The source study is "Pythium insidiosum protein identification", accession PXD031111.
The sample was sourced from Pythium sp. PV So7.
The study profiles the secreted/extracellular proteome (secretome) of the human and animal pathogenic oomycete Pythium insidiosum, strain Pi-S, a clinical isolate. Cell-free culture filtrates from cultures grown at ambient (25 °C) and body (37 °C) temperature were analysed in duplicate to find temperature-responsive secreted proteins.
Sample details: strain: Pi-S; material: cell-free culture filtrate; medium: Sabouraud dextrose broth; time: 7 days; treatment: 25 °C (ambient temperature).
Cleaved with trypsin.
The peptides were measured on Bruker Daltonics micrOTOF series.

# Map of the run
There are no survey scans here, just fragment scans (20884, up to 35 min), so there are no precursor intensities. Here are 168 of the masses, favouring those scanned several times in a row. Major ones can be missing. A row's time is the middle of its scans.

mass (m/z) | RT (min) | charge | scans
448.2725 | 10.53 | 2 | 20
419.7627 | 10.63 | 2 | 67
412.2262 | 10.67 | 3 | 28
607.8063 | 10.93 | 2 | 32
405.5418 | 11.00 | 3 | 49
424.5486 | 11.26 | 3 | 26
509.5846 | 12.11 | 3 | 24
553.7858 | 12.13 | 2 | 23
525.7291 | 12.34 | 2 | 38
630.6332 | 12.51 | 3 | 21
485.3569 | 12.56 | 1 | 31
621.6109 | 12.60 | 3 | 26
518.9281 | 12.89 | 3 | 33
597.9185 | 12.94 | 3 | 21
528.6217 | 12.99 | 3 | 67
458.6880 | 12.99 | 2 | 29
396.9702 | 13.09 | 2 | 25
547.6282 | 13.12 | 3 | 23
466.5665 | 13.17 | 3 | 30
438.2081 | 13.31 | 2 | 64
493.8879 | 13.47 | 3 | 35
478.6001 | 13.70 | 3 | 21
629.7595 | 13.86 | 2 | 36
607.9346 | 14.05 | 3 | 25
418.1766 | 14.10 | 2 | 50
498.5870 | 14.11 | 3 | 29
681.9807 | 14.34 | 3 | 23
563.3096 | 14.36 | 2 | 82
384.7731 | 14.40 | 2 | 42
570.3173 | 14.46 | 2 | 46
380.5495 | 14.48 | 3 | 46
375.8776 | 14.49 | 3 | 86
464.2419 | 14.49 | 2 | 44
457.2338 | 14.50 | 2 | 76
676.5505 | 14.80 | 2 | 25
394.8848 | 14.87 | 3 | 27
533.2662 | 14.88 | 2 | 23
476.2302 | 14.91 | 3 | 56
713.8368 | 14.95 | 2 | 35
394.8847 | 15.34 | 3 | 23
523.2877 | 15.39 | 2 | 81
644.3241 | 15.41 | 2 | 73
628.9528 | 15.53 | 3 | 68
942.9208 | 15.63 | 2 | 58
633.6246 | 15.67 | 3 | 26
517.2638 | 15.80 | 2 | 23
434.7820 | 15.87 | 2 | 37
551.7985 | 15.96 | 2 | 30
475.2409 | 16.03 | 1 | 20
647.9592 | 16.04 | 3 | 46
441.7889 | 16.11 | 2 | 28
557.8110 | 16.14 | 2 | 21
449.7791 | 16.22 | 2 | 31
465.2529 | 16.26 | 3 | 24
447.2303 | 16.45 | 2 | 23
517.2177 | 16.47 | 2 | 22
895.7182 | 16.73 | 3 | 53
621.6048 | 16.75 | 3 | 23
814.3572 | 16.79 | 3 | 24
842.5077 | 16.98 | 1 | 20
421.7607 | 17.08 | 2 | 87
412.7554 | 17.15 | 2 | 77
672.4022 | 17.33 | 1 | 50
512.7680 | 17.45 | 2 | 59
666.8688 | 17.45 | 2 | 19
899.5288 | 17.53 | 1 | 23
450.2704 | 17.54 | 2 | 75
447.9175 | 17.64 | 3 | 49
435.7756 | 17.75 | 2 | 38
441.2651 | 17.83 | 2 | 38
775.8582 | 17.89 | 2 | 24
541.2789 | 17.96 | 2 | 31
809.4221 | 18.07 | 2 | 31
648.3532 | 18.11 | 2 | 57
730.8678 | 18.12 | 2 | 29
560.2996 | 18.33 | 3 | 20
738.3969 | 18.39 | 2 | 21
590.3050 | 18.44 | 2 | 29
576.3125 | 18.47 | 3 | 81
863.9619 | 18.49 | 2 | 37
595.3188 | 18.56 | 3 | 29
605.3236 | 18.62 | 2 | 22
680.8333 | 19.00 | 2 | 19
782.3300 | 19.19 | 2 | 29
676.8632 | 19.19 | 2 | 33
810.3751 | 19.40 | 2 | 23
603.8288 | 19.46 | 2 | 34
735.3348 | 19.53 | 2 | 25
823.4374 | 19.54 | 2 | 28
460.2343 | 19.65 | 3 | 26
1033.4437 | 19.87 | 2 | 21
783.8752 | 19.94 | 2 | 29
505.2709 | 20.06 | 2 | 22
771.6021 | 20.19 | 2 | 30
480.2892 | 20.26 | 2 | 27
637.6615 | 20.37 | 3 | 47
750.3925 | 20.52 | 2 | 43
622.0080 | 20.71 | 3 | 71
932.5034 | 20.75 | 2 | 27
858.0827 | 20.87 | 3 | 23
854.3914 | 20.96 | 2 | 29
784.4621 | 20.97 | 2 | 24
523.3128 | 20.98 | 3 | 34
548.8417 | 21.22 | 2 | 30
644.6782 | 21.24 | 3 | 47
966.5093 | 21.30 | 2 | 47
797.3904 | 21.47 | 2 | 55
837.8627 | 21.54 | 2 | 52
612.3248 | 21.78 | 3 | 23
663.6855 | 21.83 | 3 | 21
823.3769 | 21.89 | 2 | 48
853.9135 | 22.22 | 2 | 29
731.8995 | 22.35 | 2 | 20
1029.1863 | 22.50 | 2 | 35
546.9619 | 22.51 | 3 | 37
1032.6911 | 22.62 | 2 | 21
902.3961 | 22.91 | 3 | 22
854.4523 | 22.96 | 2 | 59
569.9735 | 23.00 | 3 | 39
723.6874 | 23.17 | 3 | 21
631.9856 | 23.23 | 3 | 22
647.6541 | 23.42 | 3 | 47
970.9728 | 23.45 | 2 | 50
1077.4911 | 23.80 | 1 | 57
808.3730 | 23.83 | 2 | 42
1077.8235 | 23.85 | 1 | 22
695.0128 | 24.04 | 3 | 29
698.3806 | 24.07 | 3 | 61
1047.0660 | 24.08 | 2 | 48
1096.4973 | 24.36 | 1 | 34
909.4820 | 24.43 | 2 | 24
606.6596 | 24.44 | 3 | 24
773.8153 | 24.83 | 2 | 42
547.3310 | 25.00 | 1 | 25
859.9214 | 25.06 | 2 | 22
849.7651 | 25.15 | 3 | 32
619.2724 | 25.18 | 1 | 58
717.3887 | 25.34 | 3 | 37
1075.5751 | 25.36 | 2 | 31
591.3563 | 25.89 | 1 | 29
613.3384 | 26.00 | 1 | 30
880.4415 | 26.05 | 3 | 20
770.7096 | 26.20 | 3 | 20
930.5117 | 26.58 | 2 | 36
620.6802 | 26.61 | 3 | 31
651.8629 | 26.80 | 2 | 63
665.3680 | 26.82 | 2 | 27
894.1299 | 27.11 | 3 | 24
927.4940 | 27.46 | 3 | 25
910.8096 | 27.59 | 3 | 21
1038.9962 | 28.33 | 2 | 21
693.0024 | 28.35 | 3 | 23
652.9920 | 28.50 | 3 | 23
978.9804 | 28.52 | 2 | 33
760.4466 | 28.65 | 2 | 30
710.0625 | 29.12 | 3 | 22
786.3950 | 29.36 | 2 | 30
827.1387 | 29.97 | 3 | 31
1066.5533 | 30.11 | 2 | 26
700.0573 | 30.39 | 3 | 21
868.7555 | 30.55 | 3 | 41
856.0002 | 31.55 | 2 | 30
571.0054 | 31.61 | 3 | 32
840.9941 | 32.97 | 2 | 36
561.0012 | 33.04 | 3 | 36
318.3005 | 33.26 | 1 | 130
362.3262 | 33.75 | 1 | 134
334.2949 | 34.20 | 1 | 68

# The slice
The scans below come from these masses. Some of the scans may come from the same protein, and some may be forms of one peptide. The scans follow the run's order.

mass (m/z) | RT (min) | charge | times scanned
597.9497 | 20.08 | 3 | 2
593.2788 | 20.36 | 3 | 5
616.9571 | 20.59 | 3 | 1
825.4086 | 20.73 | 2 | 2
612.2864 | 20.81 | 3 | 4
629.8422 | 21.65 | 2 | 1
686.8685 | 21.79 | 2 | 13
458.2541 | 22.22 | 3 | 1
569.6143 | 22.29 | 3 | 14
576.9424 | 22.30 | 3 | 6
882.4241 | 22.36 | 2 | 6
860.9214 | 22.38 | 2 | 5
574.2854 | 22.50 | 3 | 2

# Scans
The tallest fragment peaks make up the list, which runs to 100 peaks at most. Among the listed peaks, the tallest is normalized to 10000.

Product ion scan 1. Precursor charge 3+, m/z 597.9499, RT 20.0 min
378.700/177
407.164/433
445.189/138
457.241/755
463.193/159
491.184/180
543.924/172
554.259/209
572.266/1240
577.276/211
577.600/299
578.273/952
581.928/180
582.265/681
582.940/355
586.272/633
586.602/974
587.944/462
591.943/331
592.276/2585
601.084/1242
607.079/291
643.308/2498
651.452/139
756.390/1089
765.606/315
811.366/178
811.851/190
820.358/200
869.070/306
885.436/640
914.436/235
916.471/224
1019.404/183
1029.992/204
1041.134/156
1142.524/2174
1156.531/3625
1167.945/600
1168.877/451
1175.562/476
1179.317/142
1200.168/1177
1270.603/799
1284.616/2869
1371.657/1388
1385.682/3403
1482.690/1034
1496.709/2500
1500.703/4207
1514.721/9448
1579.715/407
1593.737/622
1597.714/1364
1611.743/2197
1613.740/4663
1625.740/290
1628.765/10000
Candidates:
1) YNETK[+14.0157]PC[+57.0215]ELADYFK	uncertain, 50%
2) YNE[+14.0157]TKPC[+57.0215]ELADYFK	outside chance, 30%
3) none of these	outside chance, 20%
These differ only in where the modification sits.
Protein: Elicitin (ELI025, A0A0E4BYN6, Pythium insidiosum), if the peptide is right
Fragment assignments for the leading candidate:
m/z 457.241: y3
m/z 572.266: y4
m/z 643.308: y5
m/z 756.390: y6
m/z 378.700: y6²⁺
m/z 885.436: y7
m/z 1142.524: y9
m/z 1284.616: y10
m/z 1385.682: y11
m/z 1514.721: y12
m/z 1628.765: y13
m/z 554.259: y4-H2O
m/z 1496.709: y12-H2O
m/z 1611.743: y13-NH3
m/z 491.184: b4-NH3
m/z 445.189: b7-H2O²⁺
m/z 1019.404: b8-NH3
m/z 591.943: precursor-H2O³⁺
m/z 592.276: precursor-NH3³⁺

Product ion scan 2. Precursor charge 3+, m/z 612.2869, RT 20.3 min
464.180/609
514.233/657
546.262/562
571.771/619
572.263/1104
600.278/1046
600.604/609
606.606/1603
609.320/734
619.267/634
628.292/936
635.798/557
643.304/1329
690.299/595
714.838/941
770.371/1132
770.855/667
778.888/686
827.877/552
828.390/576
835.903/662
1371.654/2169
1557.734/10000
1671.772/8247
Candidates:
1) [+57.0215]-YNETKPC[+57.0215]ELADYFK	probable, 85%
2) none of these	outside chance, 15%
Protein: Elicitin (ELI025, A0A0E4BYN6, Pythium insidiosum)
Fragment assignments:
m/z 572.263: y4
m/z 643.304: y5
m/z 571.771: y9²⁺
m/z 635.798: y10²⁺
m/z 1371.654: y11
m/z 464.180: b3
m/z 514.233: y8-H2O²⁺
m/z 606.606: precursor-NH3³⁺

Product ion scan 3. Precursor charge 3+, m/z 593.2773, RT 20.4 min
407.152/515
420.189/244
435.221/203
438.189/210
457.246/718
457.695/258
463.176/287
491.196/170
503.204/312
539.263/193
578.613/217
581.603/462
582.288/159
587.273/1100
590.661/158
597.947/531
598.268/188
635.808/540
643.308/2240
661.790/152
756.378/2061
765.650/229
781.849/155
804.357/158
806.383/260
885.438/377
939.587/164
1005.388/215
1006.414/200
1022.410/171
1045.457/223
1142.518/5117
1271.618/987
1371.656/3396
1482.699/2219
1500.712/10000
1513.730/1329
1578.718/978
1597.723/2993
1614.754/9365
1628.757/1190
Against scan 2, the neutral mass is about 57.03 Da lighter. Recurring here: that scan's y5, y10²⁺ and y11. Shifted by that mass: that scan's b3 to 407.152.
Candidates:
1) YNETKPC[+57.0215]ELADYFK	secure, 99%
Protein: Elicitin (ELI025, A0A0E4BYN6, Pythium insidiosum)
Fragment assignments:
m/z 457.246: y3
m/z 643.308: y5
m/z 756.378: y6
m/z 885.438: y7
m/z 1045.457: y8
m/z 1142.518: y9
m/z 635.808: y10²⁺
m/z 1371.656: y11
m/z 1500.712: y12
m/z 1614.754: y13
m/z 407.152: b3
m/z 1022.410: b8
m/z 1482.699: y12-H2O
m/z 1597.723: y13-NH3
m/z 438.189: b7-H2O²⁺
m/z 1005.388: b8-NH3
m/z 503.204: b8-NH3²⁺
m/z 587.273: precursor-H2O³⁺

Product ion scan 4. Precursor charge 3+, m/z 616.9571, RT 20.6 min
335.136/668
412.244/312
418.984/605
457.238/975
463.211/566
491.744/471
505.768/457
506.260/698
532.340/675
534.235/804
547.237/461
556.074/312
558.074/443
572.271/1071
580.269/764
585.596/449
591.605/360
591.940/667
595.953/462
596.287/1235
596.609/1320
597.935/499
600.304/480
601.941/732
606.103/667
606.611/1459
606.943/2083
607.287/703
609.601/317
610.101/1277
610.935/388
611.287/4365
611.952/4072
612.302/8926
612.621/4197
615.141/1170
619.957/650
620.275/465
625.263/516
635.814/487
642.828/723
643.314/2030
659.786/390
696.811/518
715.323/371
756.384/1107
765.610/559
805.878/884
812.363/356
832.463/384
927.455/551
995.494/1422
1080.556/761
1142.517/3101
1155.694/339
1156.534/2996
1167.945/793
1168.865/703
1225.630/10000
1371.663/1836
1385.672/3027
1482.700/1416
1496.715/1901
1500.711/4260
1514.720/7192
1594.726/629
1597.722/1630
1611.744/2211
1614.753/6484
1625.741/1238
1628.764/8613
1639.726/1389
Relative to scan 2, this peptide measures about 14.01 Da heavier. Shared peaks include that scan's y4, y5, y10²⁺ and y11.
Candidates:
1) AYNETKPC[+57.0215]ELADYFK	secure, 99%
Protein: Elicitin (ELI025, A0A0E4BYN6, Pythium insidiosum)
Fragment assignments:
m/z 572.271: y4
m/z 643.314: y5
m/z 1142.517: y9
m/z 635.814: y10²⁺
m/z 1371.663: y11
m/z 1500.711: y12
m/z 1614.753: y13
m/z 547.237: b9²⁺
m/z 696.811: b12²⁺
m/z 1482.700: y12-H2O
m/z 1597.722: y13-NH3
m/z 611.287: precursor-NH3³⁺

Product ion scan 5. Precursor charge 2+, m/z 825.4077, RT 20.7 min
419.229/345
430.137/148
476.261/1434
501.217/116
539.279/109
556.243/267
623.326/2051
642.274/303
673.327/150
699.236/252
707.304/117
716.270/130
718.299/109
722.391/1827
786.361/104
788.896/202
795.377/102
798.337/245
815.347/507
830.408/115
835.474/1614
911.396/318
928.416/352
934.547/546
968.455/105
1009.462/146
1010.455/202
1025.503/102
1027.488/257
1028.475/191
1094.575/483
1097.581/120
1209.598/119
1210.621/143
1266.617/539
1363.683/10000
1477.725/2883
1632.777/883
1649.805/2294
Candidates: unassigned

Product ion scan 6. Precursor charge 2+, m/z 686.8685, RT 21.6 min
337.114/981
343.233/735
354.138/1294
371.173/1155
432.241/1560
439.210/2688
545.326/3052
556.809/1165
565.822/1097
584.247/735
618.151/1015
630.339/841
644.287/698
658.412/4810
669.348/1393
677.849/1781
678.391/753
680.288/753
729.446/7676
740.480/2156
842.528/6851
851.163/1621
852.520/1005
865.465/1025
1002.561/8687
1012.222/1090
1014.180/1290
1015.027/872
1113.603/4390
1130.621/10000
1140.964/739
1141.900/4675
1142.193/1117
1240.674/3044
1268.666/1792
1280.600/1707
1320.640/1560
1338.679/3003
Candidates:
1) NQQC[+57.0215]LALLDAVK	secure, 99%
Protein: Elicitin (ELI025, A0A0E4BYN6, Pythium insidiosum)
Fragment assignments:
m/z 432.241: y4
m/z 545.326: y5
m/z 658.412: y6
m/z 729.446: y7
m/z 842.528: y8
m/z 1002.561: y9
m/z 1130.621: y10
m/z 565.822: y10²⁺
m/z 371.173: b3
m/z 644.287: b5
m/z 1113.603: y10-NH3
m/z 556.809: y10-H2O²⁺
m/z 1240.674: y11-H2O
m/z 354.138: b3-NH3
m/z 677.849: precursor-H2O²⁺

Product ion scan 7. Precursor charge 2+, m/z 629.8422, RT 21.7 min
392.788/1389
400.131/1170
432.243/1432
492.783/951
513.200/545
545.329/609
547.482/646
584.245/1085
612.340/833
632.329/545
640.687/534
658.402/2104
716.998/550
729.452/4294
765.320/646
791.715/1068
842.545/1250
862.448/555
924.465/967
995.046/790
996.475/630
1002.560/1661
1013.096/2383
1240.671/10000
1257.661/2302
Against scan 6, this peptide measures about 114.05 Da lighter. Shared peaks include that scan's y4, y5, y6, y7, y8 and y9.
Candidates:
1) QQC[+57.0215]LALLDAVK	secure, 99%
Protein: Elicitin (ELI025, A0A0E4BYN6, Pythium insidiosum)
Fragment assignments:
m/z 432.243: y4
m/z 545.329: y5
m/z 658.402: y6
m/z 729.452: y7
m/z 842.545: y8
m/z 1002.560: y9
m/z 492.783: y9-H2O²⁺
m/z 400.131: b3-NH3
m/z 584.245: b5-NH3
m/z 924.465: b8-H2O
m/z 996.475: b9-NH3

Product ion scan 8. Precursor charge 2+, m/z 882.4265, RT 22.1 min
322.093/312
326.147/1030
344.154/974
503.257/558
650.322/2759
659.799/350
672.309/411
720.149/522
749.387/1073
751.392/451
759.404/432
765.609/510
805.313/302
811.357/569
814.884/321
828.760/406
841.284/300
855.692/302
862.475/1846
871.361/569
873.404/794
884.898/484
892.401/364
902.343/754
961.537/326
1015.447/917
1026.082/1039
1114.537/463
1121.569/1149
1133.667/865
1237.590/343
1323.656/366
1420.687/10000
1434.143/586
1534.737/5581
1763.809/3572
Candidates:
1) [+57.0215]-ATNPSDC[+57.0215]VLVFNDVR	favoured, 70%
2) none of these	outside chance, 30%
Protein: Elicitin (ELI025, A0A0E4BYN6, Pythium insidiosum), if the peptide is right
Fragment assignments:
m/z 503.257: y4
m/z 650.322: y5
m/z 749.387: y6
m/z 862.475: y7
m/z 961.537: y8
m/z 1121.569: y9
m/z 1323.656: y11
m/z 1420.687: y12
m/z 1534.737: y13
m/z 344.154: b3
m/z 1015.447: b9
m/z 1114.537: b10
m/z 326.147: b3-H2O
m/z 873.404: precursor-H2O²⁺

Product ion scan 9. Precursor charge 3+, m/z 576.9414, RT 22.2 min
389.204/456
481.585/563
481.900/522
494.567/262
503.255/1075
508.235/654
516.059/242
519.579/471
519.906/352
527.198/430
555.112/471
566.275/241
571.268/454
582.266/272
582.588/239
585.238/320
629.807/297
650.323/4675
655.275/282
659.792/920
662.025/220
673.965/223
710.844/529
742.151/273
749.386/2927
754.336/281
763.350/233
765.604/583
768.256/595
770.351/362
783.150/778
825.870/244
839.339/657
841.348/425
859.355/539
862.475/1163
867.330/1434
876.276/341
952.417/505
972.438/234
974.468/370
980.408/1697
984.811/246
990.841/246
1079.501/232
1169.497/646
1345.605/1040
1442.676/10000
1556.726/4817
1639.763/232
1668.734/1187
Candidates:
1) ATNPSDC[+57.0215]VLVFNDVR with a sodium ion in place of a proton (+21.982 Da); the site is not settled	probable, 90%
Protein: Elicitin (ELI025, A0A0E4BYN6, Pythium insidiosum)
Fragment assignments:
m/z 503.255: y4
m/z 650.323: y5
m/z 749.386: y6
m/z 862.475: y7
m/z 629.807: y10²⁺
m/z 1345.605: y11
m/z 1442.676: y12
m/z 1556.726: y13
m/z 768.256: b7
m/z 867.330: b8
m/z 980.408: b9
m/z 1079.501: b10
m/z 770.351: y13-NH3²⁺
m/z 1639.763: y14-H2O
m/z 952.417: a9
m/z 571.268: precursor-NH3³⁺

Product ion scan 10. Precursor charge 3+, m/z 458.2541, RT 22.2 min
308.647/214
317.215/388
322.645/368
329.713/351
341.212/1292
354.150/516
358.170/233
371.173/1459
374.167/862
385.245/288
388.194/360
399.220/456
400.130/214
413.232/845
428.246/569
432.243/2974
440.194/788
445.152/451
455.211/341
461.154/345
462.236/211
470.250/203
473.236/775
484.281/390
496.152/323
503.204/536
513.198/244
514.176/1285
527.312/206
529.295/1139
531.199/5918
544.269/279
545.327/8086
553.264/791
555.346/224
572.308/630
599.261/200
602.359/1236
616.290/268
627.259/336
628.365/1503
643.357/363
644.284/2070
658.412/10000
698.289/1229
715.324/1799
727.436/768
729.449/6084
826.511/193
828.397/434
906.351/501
The same neutral mass as scan 6, in a different charge state. The peaks in common include that scan's b3, b5, y4, y5, y6 and y7.
Candidates:
1) NQQC[+57.0215]LALLDAVK	probable, 90%
Protein: Elicitin (ELI025, A0A0E4BYN6, Pythium insidiosum)
Fragment assignments:
m/z 317.215: y3
m/z 432.243: y4
m/z 545.327: y5
m/z 658.412: y6
m/z 329.713: y6²⁺
m/z 729.449: y7
m/z 371.173: b3
m/z 531.199: b4
m/z 644.284: b5
m/z 715.324: b6
m/z 828.397: b7
m/z 527.312: y5-H2O
m/z 514.176: b4-NH3
m/z 627.259: b5-NH3
m/z 698.289: b6-NH3
m/z 503.204: a4
m/z 616.290: a5

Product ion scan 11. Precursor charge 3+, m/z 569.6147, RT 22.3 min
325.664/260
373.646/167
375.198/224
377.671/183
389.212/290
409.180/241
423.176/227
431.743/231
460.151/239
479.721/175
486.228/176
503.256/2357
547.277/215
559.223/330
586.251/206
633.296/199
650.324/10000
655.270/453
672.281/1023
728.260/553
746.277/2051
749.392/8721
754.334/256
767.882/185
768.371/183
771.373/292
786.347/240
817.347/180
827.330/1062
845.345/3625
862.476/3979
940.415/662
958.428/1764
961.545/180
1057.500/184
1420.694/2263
Relative to scan 9, the neutral mass is about 21.98 Da lighter. Shared peaks include scan 9's y4, y5, y6 and y7. Shifted by that mass: scan 9's b7 to 746.277, b8 to 845.345, b9 to 958.428, b10 to 1057.500, y12 to 1420.694.
Candidates:
1) ATNPSDC[+57.0215]VLVFNDVR	secure, 99%
Protein: Elicitin (ELI025, A0A0E4BYN6, Pythium insidiosum)
Fragment assignments:
m/z 389.212: y3
m/z 503.256: y4
m/z 650.324: y5
m/z 325.664: y5²⁺
m/z 749.392: y6
m/z 375.198: y6²⁺
m/z 862.476: y7
m/z 431.743: y7²⁺
m/z 961.545: y8
m/z 1420.694: y12
m/z 586.251: b6
m/z 746.277: b7
m/z 845.345: b8
m/z 958.428: b9
m/z 1057.500: b10
m/z 486.228: y4-NH3
m/z 633.296: y5-NH3
m/z 728.260: b7-H2O
m/z 827.330: b8-H2O
m/z 940.415: b9-H2O
m/z 817.347: a8
m/z 460.151: int PSDC[+57.0215]

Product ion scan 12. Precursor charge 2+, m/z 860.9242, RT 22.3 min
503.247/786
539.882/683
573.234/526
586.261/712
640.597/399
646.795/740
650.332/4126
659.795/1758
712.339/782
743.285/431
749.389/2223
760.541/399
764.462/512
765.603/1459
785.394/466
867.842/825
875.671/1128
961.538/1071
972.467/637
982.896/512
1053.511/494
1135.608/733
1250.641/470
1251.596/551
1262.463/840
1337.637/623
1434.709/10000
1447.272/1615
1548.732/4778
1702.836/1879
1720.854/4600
Against scan 11, this peptide measures about 14.01 Da heavier. The peaks in common include scan 11's y4, y5, y6 and y8. Shifted by that mass: that scan's y12 to 1434.709.
Candidates:
1) ATNPSDC[+71.0371]VLVFNDVR	probable, 85%
2) none of these	outside chance, 15%
Protein: Elicitin (ELI025, A0A0E4BYN6, Pythium insidiosum)
Fragment assignments:
m/z 503.247: y4
m/z 650.332: y5
m/z 749.389: y6
m/z 961.538: y8
m/z 1135.608: y9
m/z 1250.641: y10
m/z 1337.637: y11
m/z 1434.709: y12
m/z 1548.732: y13
m/z 1053.511: b10-H2O

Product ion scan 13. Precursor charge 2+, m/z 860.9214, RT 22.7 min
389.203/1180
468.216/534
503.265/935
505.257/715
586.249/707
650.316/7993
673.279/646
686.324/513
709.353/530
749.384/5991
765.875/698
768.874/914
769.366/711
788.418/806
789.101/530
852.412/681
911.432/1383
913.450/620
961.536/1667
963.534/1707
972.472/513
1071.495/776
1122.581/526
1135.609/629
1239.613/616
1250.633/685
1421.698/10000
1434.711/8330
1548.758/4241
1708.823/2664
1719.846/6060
The same precursor as scan 12 and at about the same time. The peaks in common include that scan's y5, y6, y8, y9, y10, y12 and y13.
Candidates:
1) ATNPSDC[+71.0371]VLVFNDVR	probable, 90%
Protein: Elicitin (ELI025, A0A0E4BYN6, Pythium insidiosum)
Fragment assignments:
m/z 503.265: y4
m/z 650.316: y5
m/z 749.384: y6
m/z 961.536: y8
m/z 1135.609: y9
m/z 1250.633: y10
m/z 1434.711: y12
m/z 1548.758: y13
m/z 586.249: b6
m/z 1071.495: b10
m/z 709.353: y12-NH3²⁺
m/z 765.875: y13-H2O²⁺
m/z 852.412: precursor-NH3²⁺
m/z 686.324: int PSDC[+71.0371]VL

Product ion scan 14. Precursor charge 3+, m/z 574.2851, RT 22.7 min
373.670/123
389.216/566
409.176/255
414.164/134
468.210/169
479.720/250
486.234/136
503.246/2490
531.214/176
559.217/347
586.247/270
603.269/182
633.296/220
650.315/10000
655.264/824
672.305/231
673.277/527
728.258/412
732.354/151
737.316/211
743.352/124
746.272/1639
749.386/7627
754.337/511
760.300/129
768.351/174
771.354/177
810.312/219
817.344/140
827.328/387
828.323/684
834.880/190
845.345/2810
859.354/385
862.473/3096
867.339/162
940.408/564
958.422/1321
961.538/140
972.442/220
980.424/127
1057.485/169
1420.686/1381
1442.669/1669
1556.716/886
Candidates:
1) ATNPSDC[+71.0371]VLVFNDVR	uncertain, 40%
2) none of these	uncertain, 60%
Protein: Elicitin (ELI025, A0A0E4BYN6, Pythium insidiosum), if the peptide is right
Fragment assignments:
m/z 389.216: y3
m/z 503.246: y4
m/z 650.315: y5
m/z 749.386: y6
m/z 862.473: y7
m/z 961.538: y8
m/z 586.247: b6
m/z 760.300: b7
m/z 859.354: b8
m/z 972.442: b9
m/z 486.234: y4-NH3
m/z 633.296: y5-NH3
m/z 732.354: y6-NH3

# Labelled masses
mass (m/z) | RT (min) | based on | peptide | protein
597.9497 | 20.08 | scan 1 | YNETK[+14.0157]PC[+57.0215]ELADYFK (uncertain) | ELI025, if the peptide is right
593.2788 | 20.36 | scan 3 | YNETKPC[+57.0215]ELADYFK | ELI025
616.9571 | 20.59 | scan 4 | AYNETKPC[+57.0215]ELADYFK | ELI025
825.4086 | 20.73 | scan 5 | unlabelled | -
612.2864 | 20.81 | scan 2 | [+57.0215]-YNETKPC[+57.0215]ELADYFK | ELI025
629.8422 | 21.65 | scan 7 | QQC[+57.0215]LALLDAVK | ELI025
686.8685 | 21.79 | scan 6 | NQQC[+57.0215]LALLDAVK | ELI025
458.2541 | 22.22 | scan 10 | NQQC[+57.0215]LALLDAVK | ELI025
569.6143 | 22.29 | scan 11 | ATNPSDC[+57.0215]VLVFNDVR | ELI025
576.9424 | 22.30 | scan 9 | ATNPSDC[+57.0215]VLVFNDVR with a sodium ion in place of a proton (+21.982 Da); the site is not settled | ELI025
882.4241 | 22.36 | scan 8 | [+57.0215]-ATNPSDC[+57.0215]VLVFNDVR (uncertain) | ELI025, if the peptide is right
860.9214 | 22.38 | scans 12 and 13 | ATNPSDC[+71.0371]VLVFNDVR | ELI025
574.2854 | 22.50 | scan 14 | ATNPSDC[+71.0371]VLVFNDVR (only a guess) | ELI025, if the peptide is right

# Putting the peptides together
- Scans 2, 3, 4, 6, 7, 9, 10, 11, 12 and 13: 5 peptides of Elicitin (ELI025, A0A0E4BYN6, Pythium insidiosum). These scans cover residues 20-34 and 73-99 of its 112 residues. Scans 1, 8 and 14 may belong here too.